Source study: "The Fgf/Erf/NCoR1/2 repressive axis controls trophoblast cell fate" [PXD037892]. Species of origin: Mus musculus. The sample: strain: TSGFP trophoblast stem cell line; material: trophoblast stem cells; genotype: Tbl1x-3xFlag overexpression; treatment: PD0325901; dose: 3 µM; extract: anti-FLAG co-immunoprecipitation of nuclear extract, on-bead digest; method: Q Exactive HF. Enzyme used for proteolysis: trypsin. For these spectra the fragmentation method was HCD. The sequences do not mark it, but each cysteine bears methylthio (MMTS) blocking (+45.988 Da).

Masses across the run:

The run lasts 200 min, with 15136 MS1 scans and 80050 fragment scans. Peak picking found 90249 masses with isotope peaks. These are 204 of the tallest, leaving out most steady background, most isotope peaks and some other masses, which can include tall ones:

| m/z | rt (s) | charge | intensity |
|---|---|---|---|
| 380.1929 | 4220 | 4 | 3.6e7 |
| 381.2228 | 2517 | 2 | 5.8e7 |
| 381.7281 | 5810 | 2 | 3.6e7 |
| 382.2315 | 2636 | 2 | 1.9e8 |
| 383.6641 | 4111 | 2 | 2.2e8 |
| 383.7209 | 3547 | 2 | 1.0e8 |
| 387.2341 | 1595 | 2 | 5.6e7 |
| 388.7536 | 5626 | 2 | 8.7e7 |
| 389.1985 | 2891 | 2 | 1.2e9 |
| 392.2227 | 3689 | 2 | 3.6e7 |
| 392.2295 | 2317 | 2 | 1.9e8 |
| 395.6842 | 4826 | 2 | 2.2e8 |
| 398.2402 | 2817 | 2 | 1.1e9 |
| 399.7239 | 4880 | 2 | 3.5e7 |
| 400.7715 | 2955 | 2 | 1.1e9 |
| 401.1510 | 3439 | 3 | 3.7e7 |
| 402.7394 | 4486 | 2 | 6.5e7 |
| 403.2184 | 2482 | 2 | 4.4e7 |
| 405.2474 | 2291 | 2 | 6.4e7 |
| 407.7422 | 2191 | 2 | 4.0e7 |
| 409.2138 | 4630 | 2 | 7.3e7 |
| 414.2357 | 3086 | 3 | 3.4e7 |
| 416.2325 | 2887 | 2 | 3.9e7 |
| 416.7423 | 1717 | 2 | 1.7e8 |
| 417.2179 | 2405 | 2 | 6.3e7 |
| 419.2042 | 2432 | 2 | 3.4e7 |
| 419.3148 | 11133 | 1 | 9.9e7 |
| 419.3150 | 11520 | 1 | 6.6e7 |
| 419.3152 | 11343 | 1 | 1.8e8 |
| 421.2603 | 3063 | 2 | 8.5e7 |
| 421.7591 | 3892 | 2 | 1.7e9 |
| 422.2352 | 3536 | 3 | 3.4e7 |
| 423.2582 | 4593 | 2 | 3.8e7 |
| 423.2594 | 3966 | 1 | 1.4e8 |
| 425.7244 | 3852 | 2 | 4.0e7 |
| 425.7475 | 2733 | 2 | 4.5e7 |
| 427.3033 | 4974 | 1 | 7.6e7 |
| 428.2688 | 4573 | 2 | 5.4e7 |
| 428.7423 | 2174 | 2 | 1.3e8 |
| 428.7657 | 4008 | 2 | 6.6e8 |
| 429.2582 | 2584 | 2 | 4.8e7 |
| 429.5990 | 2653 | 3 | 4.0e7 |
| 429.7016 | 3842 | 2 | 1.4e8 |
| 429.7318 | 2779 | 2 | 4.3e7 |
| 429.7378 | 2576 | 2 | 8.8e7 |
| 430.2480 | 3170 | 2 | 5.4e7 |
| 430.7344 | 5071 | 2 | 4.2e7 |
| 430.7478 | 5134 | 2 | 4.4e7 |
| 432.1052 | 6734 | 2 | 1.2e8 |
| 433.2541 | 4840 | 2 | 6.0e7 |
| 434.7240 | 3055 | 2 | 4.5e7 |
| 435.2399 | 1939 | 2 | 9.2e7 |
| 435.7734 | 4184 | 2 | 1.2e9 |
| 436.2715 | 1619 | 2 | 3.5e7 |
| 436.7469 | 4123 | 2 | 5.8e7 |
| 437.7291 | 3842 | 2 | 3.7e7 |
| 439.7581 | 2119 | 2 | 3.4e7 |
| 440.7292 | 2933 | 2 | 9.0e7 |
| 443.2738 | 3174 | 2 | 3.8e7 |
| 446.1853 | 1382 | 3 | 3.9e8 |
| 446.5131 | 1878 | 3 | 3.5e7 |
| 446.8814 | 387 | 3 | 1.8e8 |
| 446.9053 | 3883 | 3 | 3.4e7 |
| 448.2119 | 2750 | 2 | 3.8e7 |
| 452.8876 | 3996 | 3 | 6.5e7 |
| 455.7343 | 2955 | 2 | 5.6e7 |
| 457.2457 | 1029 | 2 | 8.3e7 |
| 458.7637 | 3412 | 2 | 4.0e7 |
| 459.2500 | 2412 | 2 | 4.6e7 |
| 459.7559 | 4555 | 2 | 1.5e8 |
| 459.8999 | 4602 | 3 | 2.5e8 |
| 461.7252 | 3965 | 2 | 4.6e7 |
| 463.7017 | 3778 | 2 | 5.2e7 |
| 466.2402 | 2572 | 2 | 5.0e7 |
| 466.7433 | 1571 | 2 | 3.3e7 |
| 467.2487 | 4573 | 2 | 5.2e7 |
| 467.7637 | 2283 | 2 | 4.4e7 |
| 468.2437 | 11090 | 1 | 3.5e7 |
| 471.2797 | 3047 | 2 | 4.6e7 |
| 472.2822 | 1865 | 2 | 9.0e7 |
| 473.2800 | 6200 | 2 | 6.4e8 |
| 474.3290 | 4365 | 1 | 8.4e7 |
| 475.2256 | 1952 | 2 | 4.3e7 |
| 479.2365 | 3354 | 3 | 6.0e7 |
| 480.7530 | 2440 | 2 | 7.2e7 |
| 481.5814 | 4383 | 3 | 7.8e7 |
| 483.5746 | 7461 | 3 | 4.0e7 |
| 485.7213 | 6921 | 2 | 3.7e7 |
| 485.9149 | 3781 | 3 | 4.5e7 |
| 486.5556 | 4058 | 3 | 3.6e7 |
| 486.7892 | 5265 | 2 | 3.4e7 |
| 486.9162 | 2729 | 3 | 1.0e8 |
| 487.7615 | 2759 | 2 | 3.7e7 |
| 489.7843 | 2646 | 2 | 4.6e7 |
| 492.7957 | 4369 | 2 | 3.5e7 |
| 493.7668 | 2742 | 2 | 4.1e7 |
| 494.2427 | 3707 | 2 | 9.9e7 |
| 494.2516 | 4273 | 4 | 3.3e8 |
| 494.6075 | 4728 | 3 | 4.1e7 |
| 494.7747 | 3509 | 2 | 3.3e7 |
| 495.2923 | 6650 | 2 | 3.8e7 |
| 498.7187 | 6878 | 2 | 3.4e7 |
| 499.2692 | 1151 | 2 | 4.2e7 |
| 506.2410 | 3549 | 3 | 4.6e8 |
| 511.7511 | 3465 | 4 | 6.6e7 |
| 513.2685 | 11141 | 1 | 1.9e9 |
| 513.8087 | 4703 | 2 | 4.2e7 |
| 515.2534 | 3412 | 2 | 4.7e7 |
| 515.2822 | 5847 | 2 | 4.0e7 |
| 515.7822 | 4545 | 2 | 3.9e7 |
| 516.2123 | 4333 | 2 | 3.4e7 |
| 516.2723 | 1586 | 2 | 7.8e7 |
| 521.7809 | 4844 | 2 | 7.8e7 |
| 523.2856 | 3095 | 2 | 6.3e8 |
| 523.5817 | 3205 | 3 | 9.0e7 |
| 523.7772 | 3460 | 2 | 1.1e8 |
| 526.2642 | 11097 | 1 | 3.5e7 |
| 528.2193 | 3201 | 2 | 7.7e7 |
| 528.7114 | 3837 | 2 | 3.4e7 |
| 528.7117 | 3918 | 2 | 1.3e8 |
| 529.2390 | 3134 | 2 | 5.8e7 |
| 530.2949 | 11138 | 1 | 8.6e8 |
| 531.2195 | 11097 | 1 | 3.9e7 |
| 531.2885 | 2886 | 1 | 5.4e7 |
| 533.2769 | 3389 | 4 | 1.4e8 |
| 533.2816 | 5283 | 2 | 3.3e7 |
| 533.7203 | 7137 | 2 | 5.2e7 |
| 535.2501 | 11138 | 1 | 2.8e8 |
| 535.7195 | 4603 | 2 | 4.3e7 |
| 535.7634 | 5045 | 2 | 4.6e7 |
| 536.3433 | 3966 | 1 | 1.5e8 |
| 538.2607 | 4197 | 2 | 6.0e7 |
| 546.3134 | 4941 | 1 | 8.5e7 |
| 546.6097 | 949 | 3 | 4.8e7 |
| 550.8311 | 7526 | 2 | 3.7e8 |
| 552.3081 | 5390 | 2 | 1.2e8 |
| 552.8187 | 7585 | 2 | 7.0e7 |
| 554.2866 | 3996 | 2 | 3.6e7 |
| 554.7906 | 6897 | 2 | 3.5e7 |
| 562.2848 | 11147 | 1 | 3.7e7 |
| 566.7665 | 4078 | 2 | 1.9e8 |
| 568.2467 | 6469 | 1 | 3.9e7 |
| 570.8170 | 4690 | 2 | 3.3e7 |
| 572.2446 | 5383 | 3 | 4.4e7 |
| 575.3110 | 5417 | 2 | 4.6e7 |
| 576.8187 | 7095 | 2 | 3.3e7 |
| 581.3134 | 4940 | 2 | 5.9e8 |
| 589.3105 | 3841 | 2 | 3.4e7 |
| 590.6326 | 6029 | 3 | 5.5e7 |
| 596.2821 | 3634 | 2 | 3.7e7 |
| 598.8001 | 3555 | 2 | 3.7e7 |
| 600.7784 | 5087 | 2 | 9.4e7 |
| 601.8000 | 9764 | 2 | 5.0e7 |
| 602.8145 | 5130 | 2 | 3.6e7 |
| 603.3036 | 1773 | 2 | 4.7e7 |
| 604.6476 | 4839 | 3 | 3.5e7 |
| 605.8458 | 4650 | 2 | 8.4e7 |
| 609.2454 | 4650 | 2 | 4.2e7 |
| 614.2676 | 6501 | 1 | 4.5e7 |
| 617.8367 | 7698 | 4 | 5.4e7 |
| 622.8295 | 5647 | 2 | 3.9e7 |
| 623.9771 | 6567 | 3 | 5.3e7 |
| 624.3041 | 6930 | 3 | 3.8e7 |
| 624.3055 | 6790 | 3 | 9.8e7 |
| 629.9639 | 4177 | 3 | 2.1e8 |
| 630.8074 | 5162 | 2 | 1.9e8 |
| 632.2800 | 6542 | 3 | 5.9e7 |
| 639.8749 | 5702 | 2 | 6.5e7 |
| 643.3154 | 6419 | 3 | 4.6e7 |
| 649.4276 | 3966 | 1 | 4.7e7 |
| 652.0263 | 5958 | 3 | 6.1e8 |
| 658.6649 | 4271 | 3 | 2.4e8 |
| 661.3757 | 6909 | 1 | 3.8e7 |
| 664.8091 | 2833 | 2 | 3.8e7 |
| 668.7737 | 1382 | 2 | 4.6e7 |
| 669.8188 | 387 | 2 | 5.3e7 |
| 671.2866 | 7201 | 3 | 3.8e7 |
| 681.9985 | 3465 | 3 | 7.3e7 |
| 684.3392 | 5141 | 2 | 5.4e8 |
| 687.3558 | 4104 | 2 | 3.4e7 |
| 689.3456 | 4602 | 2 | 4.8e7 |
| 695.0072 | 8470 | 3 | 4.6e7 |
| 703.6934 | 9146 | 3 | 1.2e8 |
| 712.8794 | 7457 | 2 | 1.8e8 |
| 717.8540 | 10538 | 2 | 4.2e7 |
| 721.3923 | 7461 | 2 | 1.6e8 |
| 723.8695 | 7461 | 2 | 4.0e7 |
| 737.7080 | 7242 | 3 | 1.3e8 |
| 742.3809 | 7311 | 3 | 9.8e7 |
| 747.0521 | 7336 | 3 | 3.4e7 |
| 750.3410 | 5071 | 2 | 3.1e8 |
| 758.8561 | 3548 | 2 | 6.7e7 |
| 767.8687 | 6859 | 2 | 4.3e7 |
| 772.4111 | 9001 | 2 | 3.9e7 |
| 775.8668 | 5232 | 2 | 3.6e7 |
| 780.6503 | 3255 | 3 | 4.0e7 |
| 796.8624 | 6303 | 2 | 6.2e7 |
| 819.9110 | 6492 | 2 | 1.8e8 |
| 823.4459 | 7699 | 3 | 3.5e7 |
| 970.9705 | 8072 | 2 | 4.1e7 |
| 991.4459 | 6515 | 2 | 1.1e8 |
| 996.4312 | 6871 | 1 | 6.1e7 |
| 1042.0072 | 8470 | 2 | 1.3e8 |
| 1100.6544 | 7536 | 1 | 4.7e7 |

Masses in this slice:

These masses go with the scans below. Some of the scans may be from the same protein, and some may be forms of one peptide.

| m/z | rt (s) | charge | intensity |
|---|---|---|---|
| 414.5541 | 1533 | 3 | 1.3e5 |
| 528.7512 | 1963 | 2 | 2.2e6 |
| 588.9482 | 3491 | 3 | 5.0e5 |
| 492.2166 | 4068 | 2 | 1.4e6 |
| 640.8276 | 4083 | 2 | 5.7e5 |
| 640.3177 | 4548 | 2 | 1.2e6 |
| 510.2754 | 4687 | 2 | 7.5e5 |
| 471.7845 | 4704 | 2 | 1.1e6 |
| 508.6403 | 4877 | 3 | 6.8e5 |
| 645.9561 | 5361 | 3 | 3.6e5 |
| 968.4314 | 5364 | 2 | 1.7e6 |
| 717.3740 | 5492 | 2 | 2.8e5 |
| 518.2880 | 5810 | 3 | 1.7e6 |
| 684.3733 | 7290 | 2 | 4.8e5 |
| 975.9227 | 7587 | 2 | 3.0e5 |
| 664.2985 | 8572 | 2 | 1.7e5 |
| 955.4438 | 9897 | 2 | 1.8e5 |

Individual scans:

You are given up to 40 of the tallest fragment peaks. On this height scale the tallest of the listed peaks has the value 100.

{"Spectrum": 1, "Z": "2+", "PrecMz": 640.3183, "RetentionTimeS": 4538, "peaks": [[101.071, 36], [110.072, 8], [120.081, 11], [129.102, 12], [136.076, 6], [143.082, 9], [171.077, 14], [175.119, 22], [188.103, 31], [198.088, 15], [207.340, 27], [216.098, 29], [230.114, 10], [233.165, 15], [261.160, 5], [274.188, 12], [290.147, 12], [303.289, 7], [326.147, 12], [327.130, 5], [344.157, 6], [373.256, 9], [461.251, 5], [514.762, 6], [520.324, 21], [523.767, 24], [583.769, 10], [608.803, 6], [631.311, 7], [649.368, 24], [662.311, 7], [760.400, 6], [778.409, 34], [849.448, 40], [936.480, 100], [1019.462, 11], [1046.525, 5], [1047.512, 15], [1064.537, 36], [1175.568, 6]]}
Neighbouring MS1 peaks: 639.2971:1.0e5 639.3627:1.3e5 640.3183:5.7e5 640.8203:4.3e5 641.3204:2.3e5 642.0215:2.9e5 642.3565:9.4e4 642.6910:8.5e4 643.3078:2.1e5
Fragment matches:
- y1 +R, 175.12
- y2 +D, 290.15
- y5 +KED, 662.31
- y8 +EDL, 1019.46
- y9++ +F, 583.77
- b2 +LF, 261.16
- a2, 233.17
- precursor-H2O++, 631.31
- F immonium, 120.08
Ranking: {"LFEDLKEDDR": 0.90}
From: Helicase-like transcription factor (Hltf, Q6PCN7)

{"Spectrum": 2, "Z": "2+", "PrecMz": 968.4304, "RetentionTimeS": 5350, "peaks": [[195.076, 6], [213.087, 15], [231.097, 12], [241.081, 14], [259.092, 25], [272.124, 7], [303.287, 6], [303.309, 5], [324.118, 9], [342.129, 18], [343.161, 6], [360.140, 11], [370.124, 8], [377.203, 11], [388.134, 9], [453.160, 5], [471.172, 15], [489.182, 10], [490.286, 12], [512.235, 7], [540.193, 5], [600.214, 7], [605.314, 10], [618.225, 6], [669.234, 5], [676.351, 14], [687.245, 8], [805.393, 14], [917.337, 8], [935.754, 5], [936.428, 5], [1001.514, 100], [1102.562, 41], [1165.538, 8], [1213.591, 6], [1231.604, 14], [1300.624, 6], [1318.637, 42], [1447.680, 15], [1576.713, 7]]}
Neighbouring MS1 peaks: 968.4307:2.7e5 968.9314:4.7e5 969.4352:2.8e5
Fragment matches:
- y3 +TEK, 377.20
- y4 +L, 490.29
- y5 +D, 605.31
- y6 +A, 676.35
- y7 +E, 805.39
- y9 +PV, 1001.51
- y10 +T, 1102.56
- y11 +E, 1231.60
- y12 +S, 1318.64
- y13 +E, 1447.68
- y14 +E, 1576.71
- b2 +ET, 231.10
- b3 +E, 360.14
- b4 +E, 489.18
- b5 +E, 618.23
- y11-H2O, 1213.59
- y12-H2O, 1300.62
- b2-H2O, 213.09
- b3-H2O, 342.13
- b4-H2O, 471.17
- b5-H2O, 600.21
- b6-H2O, 687.25
- b8-H2O, 917.34
- EE-H2O internal, 241.08
- EE internal, 259.09
- EEE-H2O internal, 370.12
- EEE internal, 388.13
- PVEAD internal, 512.24
Ranking: {"ETEEESETPVEADLTEK": 0.99}
From: Metastasis-associated protein MTA3 (Mta3, Q924K8)

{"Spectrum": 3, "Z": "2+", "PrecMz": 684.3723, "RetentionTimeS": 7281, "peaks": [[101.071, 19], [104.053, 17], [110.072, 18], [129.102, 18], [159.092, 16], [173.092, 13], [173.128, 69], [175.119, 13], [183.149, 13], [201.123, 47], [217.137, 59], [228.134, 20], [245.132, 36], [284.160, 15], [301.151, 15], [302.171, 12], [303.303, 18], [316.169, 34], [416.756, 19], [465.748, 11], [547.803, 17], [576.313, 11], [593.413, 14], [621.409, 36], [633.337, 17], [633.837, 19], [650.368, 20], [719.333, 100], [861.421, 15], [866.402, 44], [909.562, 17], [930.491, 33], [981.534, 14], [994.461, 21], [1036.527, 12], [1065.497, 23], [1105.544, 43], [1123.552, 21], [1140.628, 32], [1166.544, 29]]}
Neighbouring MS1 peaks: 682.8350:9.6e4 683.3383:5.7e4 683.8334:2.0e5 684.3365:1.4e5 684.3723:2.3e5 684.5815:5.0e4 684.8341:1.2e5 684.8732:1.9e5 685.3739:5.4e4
Fragment matches:
- y9, 981.53
- b2 +ML, 245.13
- b3 +A, 316.17
- b10, 1036.53
- b11 +S, 1123.55
- b11-H2O, 1105.54
- a2, 217.14
- TSL-H2O internal, 284.16
- TSL internal, 302.17
- M immonium, 104.05
- H immonium, 110.07
Ranking: {"MLAAPNHTSLSIL": 0.85, "other": 0.15}
From: Metastasis-associated protein MTA3 (Mta3, Q924K8)

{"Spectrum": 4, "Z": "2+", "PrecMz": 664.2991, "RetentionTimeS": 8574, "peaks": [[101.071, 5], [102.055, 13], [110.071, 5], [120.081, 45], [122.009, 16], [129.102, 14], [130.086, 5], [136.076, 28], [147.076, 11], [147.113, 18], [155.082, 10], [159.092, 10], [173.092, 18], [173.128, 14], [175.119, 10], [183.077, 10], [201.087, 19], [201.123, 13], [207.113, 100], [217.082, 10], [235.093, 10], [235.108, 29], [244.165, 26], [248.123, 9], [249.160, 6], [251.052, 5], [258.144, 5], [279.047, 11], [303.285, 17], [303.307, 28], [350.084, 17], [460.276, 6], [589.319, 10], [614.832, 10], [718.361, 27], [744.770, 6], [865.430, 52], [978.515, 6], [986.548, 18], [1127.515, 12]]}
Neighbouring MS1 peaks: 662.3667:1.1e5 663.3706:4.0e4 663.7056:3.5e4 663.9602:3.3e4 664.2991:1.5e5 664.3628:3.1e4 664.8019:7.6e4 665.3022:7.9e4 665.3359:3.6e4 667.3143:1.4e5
Fragment matches:
- y1 +K, 147.11
- y4 +ALE, 460.28
- y5 +E, 589.32
- y6 +E, 718.36
- y7 +F, 865.43
- y8 +L, 978.52
- y9 +C, 1127.52
- b2 +EA, 201.09
- b3 +C, 350.08
- y1-H2O, 129.10
- y1-NH3, 130.09
- y2-H2O, 258.14
- b2-H2O, 183.08
- a1, 102.06
- a2, 173.09
- F immonium, 120.08
Ranking: {"EACLFEEALEK": 0.99}
From: Metastasis-associated protein MTA3 (Mta3, Q924K8)

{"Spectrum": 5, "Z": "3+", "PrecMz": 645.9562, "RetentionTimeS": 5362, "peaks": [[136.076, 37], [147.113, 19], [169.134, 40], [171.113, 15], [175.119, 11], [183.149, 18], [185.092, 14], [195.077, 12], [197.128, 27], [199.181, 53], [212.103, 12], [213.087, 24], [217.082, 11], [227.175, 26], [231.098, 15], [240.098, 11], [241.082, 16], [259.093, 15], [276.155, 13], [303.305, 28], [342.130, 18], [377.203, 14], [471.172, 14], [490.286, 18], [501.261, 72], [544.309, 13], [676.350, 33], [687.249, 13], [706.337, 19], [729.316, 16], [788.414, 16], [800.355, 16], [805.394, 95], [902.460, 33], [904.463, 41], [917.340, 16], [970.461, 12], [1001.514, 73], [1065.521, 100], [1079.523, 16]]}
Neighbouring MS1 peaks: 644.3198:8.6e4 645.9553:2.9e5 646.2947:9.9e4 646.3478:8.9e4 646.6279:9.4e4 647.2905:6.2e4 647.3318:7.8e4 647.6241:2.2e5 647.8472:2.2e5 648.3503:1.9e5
The same neutral mass as scan 2, at another charge and at about the same time. The peaks in common include that scan's b2, y3, y4, y6, y7 and y9.
Fragment matches:
- y1 +K, 147.11
- y2 +E, 276.16
- y3 +T, 377.20
- y4 +L, 490.29
- y6 +AD, 676.35
- y7 +E, 805.39
- y8 +V, 904.46
- y9 +P, 1001.51
- y9++, 501.26
- b2 +ET, 231.10
- b2-H2O, 213.09
- b3-H2O, 342.13
- b4-H2O, 471.17
- b6-H2O, 687.25
- b8-H2O, 917.34
- PV-CO internal, 169.13
- PV internal, 197.13
- ES internal, 217.08
- EE-H2O internal, 241.08
- EE internal, 259.09
Ranking: {"ETEEESETPVEADLTEK": 0.99}
From: Metastasis-associated protein MTA3 (Mta3, Q924K8)

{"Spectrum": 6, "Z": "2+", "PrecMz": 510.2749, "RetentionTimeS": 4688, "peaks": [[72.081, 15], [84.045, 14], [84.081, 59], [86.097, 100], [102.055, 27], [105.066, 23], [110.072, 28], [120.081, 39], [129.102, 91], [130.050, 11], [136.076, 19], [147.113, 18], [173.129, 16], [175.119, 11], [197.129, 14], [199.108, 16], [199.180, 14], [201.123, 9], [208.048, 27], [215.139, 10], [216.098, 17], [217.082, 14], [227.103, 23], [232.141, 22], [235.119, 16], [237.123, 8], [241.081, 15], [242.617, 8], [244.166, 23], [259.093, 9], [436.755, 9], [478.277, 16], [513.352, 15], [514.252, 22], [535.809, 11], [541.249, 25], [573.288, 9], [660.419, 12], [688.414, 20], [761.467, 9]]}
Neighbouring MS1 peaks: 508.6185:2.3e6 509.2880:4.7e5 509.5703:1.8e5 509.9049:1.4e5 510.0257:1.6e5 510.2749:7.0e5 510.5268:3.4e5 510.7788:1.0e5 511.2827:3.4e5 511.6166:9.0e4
Fragment matches:
- y1 +K, 147.11
- y2 +P, 244.17
- y4 +LR, 513.35
- y5 +F, 660.42
- y6 +T, 761.47
- b1 +[Acetyl]-S, 130.05
- b2 +E, 259.09
- y1-H2O, 129.10
- y7-H2O++, 436.76
- b2-H2O, 241.08
- a1, 102.06
- E-H2O immonium, 84.05
- K-NH3 immonium, 84.08
- L/I immonium, 86.10
- F immonium, 120.08
Ranking: {"[Acetyl]-SETFLRPK": 0.90}
From: Cell cycle checkpoint protein RAD17 (Rad17, Q6NXW6)

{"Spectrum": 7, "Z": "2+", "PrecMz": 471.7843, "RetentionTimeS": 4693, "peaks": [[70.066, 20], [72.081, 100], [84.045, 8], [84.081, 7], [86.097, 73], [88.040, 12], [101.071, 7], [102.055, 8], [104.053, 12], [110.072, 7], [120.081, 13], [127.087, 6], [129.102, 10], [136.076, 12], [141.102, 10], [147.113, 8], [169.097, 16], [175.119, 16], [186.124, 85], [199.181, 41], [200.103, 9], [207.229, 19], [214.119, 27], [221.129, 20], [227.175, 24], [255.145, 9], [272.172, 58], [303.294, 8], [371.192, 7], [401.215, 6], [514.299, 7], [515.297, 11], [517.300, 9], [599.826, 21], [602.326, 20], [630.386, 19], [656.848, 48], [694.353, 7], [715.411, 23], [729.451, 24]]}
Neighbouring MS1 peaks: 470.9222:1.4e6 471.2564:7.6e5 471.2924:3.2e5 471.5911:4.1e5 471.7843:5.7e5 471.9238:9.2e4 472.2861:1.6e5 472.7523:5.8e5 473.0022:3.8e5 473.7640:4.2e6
Fragment matches:
- y1 +K, 147.11
- y4 +EQL, 517.30
- y5 +L, 630.39
- y6 +V, 729.45
- b2 +NV, 214.12
- y1-H2O, 129.10
- a2, 186.12
- LEQ internal, 371.19
- V immonium, 72.08
- E-H2O immonium, 84.05
- K-NH3 immonium, 84.08
- L/I immonium, 86.10
- Q immonium, 101.07
- E immonium, 102.06
Ranking: {"NVVLEQLK": 0.95}
From: Helicase-like transcription factor (Hltf, Q6PCN7)

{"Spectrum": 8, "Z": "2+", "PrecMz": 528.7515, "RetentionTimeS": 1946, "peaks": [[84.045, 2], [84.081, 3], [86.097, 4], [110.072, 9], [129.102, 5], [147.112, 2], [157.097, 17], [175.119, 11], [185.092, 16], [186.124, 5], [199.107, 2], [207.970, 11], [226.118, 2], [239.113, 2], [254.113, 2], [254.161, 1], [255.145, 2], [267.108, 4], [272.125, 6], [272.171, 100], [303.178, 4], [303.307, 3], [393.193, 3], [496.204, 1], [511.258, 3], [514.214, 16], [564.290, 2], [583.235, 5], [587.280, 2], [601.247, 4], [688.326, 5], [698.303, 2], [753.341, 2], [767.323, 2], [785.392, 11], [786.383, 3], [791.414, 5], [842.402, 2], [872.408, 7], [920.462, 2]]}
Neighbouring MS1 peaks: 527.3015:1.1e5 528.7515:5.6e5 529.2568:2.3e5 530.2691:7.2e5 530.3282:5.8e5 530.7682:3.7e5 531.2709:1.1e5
Fragment matches:
- y1 +R, 175.12
- y2 +P, 272.17
- y5 +AED, 587.28
- y6 +T, 688.33
- y7++ +P, 393.19
- y8 +S, 872.41
- b2 +SP, 185.09
- b3 +S, 272.13
- y2-H2O, 254.16
- y2-NH3, 255.15
- b3-H2O, 254.11
- b8-H2O, 767.32
- a2, 157.10
- PT internal, 199.11
- PTAED internal, 514.21
- E-H2O immonium, 84.05
Ranking: {"SPSPTAEDPR": 0.99}
From: Metastasis-associated protein MTA3 (Mta3, Q924K8)

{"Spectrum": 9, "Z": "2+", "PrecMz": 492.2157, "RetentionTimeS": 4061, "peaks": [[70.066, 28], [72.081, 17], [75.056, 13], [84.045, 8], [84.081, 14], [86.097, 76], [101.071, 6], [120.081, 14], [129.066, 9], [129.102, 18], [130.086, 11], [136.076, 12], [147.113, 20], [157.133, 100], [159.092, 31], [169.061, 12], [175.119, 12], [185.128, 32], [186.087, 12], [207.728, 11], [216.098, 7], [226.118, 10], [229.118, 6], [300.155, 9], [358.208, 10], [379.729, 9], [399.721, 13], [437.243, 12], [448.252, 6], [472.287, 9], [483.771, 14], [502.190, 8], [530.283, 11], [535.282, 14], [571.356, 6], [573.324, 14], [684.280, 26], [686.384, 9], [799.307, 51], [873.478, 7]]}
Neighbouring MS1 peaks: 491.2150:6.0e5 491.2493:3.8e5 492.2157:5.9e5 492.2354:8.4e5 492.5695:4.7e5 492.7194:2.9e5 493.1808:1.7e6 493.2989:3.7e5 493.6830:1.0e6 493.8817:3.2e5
Fragment matches:
- y1 +R, 175.12
- y4 +SSV, 448.25
- y5 +S, 535.28
- y6 +C, 684.28
- y7 +D, 799.31
- b2 +AL, 185.13
- b3 +D, 300.16
- a2, 157.13
- LD internal, 229.12
- V immonium, 72.08
- L/I immonium, 86.10
Ranking: {"ALDCSSSVR": 0.99}
From: Metastasis-associated protein MTA3 (Mta3, Q924K8) (or a close relative)

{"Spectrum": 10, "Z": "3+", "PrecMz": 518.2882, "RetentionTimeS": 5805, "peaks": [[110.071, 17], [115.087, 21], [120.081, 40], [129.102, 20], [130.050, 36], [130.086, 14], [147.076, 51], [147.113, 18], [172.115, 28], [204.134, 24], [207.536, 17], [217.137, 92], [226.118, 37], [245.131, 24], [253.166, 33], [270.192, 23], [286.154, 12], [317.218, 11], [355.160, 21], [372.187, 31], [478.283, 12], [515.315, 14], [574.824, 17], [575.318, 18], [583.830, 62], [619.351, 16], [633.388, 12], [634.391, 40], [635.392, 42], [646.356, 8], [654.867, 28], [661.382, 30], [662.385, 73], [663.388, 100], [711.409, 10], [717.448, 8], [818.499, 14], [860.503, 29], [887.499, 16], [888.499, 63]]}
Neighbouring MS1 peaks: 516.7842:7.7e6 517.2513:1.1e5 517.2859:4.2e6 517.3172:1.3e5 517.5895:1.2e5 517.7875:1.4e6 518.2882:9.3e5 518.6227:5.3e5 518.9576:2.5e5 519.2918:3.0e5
Fragment matches:
- y1 +K, 147.11
- y2 +G, 204.13
- y3 +L, 317.22
- y7, 717.45
- y8 +T, 818.50
- y9++ +H, 478.28
- y11++ +PN, 583.83
- y12++ +A, 619.35
- y13++ +A, 654.87
- y14++ +L, 711.41
- b2 +ML, 245.13
- y1-H2O, 129.10
- y1-NH3, 130.09
- y11-H2O++, 574.82
- y11-NH3++, 575.32
- y13-NH3++, 646.36
- a2, 217.14
- H immonium, 110.07
Ranking: {"MLAAPNHTSLSILGK": 0.99}
From: Metastasis-associated protein MTA3 (Mta3, Q924K8)

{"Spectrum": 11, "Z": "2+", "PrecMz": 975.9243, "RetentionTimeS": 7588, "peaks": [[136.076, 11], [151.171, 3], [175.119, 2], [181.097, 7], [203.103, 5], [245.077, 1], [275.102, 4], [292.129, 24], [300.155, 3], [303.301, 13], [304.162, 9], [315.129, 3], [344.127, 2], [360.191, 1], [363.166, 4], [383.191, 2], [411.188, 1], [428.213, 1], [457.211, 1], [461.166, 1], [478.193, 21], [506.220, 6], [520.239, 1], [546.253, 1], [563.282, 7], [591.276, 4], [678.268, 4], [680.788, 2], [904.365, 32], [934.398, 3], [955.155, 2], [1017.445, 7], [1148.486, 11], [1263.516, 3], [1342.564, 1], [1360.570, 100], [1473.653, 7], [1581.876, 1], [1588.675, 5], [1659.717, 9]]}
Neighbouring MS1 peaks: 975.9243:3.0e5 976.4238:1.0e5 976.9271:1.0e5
Fragment matches:
- y1 +R, 175.12
- y2 +E, 304.16
- y4 +SD, 506.22
- y6 +GD, 678.27
- y8 +PE, 904.37
- y9 +L, 1017.45
- y10 +M, 1148.49
- y11 +D, 1263.52
- y12 +P, 1360.57
- y12++, 680.79
- y13 +I, 1473.65
- y14 +D, 1588.68
- y15 +A, 1659.72
- b2 +YQ, 292.13
- b3 +A, 363.17
- b4 +D, 478.19
- b5 +I, 591.28
- b8 +PDM, 934.40
- y12-H2O, 1342.56
- b2-NH3, 275.10
- b4-NH3, 461.17
- a5, 563.28
- DE internal, 245.08
- ADI internal, 300.16
- QAD internal, 315.13
- PDM internal, 344.13
- QADI internal, 428.21
- IPDM internal, 457.21
- Y immonium, 136.08
Ranking: {"YQADIPDMLPEGDSDER": 0.99}
From: a variant or close relative of Metastasis-associated protein MTA3 (Mta3, Q924K8)

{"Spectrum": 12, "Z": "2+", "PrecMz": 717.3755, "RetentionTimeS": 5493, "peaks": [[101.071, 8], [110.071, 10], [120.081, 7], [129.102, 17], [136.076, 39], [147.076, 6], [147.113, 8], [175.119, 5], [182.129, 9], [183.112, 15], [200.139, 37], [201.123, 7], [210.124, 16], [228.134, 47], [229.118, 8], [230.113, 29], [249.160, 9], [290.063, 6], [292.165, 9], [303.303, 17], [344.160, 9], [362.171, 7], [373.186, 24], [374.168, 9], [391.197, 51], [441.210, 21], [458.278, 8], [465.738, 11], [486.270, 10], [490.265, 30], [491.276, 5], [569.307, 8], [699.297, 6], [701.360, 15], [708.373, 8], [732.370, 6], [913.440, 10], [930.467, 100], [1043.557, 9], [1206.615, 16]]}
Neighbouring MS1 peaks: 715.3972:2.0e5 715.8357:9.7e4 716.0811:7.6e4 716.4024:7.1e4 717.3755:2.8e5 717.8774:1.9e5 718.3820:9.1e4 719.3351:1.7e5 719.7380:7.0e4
Fragment matches:
- y2 +PN, 230.11
- y3 +N, 344.16
- y4 +P, 441.21
- y5 +K, 569.31
- y6 +Y, 732.37
- y8 +PT, 930.47
- y8++, 465.74
- y9 +I, 1043.56
- y10 +Y, 1206.62
- b2 +QV, 228.13
- b3 +Y, 391.20
- y8-NH3, 913.44
- b2-H2O, 210.12
- b3-H2O, 373.19
- b3-NH3, 374.17
- b4-H2O, 486.27
- a1, 101.07
- a2, 200.14
- precursor-H2O++, 708.37
- YK internal, 292.17
- PTY internal, 362.17
- PTYK internal, 490.27
- PTYKPN internal, 701.36
- Y immonium, 136.08
Ranking: {"QVYIPTYKPNPN": 0.99}
From: Metastasis-associated protein MTA3 (Mta3, Q924K8)

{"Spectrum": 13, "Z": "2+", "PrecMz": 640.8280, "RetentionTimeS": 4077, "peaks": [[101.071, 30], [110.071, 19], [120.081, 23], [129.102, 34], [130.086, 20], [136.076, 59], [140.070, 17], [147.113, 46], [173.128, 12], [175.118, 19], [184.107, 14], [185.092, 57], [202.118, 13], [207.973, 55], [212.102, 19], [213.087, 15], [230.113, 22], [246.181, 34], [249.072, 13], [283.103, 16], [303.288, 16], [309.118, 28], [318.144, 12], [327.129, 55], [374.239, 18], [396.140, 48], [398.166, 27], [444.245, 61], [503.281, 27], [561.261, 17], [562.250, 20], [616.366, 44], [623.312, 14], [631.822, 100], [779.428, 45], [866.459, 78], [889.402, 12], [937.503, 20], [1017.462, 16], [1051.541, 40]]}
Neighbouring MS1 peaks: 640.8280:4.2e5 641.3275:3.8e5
Fragment matches:
- y1 +K, 147.11
- y2 +V, 246.18
- y3 +Q, 374.24
- y4 +E, 503.28
- y5 +L, 616.37
- y6 +Y, 779.43
- y7 +S, 866.46
- y8 +A, 937.50
- y9 +N, 1051.54
- b2 +QT, 230.11
- y1-H2O, 129.10
- y1-NH3, 130.09
- b2-H2O, 212.10
- b2-NH3, 213.09
- b3-NH3, 327.13
- b4-NH3, 398.17
- b8-H2O, 889.40
- b9-H2O, 1017.46
- a1, 101.07
- a2, 202.12
- precursor-H2O++, 631.82
- Y immonium, 136.08
Ranking: {"QTNASYLEQVK": 0.99}
From: Folylpolyglutamate synthase, mitochondrial (Fpgs, P48760)

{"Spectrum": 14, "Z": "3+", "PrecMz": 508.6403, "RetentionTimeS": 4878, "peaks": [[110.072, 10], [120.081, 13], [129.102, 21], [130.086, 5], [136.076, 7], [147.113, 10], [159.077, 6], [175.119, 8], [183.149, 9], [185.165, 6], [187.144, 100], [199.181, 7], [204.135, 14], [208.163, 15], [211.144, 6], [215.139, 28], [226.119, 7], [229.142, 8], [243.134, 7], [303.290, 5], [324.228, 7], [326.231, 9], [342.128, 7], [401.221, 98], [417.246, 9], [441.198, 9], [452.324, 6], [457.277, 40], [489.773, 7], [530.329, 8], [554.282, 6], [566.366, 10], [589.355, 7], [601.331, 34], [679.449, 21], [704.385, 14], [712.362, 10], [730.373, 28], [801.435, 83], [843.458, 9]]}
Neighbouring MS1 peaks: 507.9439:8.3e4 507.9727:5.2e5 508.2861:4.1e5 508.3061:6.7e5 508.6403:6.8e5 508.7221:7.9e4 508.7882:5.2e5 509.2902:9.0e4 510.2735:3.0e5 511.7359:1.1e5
Fragment matches: no ion series assigned
Ranking: no peptide assigned
Some peaks fit a peptide that may have been co-isolated: LNKPILLEGSPGVGK [z=3] - y1 147.11, y2 204.14, y5 457.28, b5 566.37, y7 601.33, b6 679.45, y8 730.37, y9 843.46

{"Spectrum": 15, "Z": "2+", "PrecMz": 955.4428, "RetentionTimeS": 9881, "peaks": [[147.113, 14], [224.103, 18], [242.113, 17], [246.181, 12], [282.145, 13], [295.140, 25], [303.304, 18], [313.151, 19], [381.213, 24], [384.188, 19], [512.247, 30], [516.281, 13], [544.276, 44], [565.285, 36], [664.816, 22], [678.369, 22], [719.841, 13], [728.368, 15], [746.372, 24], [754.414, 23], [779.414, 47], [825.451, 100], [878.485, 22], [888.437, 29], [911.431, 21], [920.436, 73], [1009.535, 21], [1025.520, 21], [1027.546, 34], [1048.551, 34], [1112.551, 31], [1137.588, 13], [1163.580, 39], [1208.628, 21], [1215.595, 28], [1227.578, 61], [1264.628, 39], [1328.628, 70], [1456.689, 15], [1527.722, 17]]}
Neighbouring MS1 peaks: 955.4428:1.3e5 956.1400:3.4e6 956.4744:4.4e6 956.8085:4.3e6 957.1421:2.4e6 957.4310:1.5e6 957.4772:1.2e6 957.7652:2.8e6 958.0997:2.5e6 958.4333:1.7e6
Fragment matches:
- y11, 1215.60
Ranking: {"IFCGDLGNEVNDDILAR": 0.60, "other": 0.40}
From: RNA-binding protein 42 (Rbm42, Q91V81), if the peptide is right

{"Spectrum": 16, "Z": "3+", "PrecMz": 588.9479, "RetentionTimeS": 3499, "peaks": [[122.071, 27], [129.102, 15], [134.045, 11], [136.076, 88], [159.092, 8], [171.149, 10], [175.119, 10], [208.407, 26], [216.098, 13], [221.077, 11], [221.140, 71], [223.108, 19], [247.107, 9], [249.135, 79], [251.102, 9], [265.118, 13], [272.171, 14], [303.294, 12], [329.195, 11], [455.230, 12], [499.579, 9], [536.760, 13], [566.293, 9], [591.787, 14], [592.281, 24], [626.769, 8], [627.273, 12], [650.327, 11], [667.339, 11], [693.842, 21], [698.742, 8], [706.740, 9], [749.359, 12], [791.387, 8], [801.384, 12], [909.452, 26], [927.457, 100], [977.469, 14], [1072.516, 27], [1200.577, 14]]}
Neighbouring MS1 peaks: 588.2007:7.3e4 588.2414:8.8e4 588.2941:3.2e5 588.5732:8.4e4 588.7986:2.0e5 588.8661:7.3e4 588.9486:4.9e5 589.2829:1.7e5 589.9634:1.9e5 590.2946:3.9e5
Fragment matches:
- y1 +R, 175.12
- y2 +P, 272.17
- y8, 909.45
- y8++, 455.23
- y9 +Y, 1072.52
- y9++, 536.76
- y10 +Q, 1200.58
- y11++ +V, 650.33
- y12++ +S, 693.84
- y14++ +SQ, 801.38
- b2 +YS, 251.10
- y10-H2O++, 591.79
- y10-NH3++, 592.28
- y13-NH3++, 749.36
- a2, 223.11
- Y immonium, 136.08
Ranking: {"YSQSVQYGSHENIPR": 0.99}
From: Helicase-like transcription factor (Hltf, Q6PCN7)

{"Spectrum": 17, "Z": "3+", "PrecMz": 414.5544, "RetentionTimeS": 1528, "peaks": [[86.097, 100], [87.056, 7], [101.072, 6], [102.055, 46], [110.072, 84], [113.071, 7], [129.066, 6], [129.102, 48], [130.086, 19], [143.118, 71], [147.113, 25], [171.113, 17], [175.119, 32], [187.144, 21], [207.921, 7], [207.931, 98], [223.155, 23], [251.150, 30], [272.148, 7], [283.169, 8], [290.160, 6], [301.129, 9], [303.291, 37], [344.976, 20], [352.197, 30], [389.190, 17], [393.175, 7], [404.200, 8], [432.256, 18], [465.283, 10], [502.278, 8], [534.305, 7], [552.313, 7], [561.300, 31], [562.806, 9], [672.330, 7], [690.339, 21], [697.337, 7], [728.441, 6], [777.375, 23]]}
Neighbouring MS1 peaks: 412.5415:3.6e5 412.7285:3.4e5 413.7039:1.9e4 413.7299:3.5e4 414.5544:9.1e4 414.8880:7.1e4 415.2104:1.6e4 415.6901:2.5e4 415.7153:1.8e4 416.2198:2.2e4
Fragment matches:
- y1 +K, 147.11
- y3 +ER, 432.26
- y4 +E, 561.30
- y5 +E, 690.34
- y6 +S, 777.38
- y6++, 389.19
- b2 +HI, 251.15
- b3 +T, 352.20
- b4 +L, 465.28
- b5 +S, 552.31
- y1-H2O, 129.10
- y1-NH3, 130.09
- y4-H2O++, 272.15
- y5-H2O, 672.33
- b5-H2O, 534.31
- a2, 223.16
- L/I immonium, 86.10
- E immonium, 102.06
- H immonium, 110.07
Ranking: {"HITLSEEERK": 0.99}
From: Helicase-like transcription factor (Hltf, Q6PCN7)

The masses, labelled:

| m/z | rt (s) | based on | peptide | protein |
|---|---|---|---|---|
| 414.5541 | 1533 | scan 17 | HITLSEEERK | Hltf |
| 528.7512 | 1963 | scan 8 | SPSPTAEDPR | Mta3 |
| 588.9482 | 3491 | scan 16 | YSQSVQYGSHENIPR | Hltf |
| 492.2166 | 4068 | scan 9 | ALDCSSSVR | Mta3 (or a close relative) |
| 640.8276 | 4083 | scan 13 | QTNASYLEQVK | Fpgs |
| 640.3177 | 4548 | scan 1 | LFEDLKEDDR | Hltf |
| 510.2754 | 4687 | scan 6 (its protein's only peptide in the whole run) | [Acetyl]-SETFLRPK | Rad17 (rests on one peptide) |
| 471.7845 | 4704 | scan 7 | NVVLEQLK | Hltf |
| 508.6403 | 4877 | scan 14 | unknown | - |
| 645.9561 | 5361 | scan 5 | ETEEESETPVEADLTEK | Mta3 |
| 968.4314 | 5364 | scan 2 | ETEEESETPVEADLTEK | Mta3 |
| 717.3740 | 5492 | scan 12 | QVYIPTYKPNPN | Mta3 |
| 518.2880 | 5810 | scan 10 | MLAAPNHTSLSILGK | Mta3 |
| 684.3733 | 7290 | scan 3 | MLAAPNHTSLSIL | Mta3 |
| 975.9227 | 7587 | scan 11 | YQADIPDMLPEGDSDER | a variant or close relative of Mta3 |
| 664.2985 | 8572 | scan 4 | EACLFEEALEK | Mta3 |
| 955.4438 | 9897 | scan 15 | IFCGDLGNEVNDDILAR (uncertain) | Rbm42, if the peptide is right |

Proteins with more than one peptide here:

- Scans 1, 7, 16 and 17: 4 peptides of Helicase-like transcription factor (Hltf, Q6PCN7). These scans cover residues 13-27, 158-165, 217-226 and 661-670 of its 1003 residues.
- Scans 2, 3, 4, 5, 8, 9, 10, 11 and 12: 8 peptides of Metastasis-associated protein MTA3 (Mta3, Q924K8) or of its close relatives.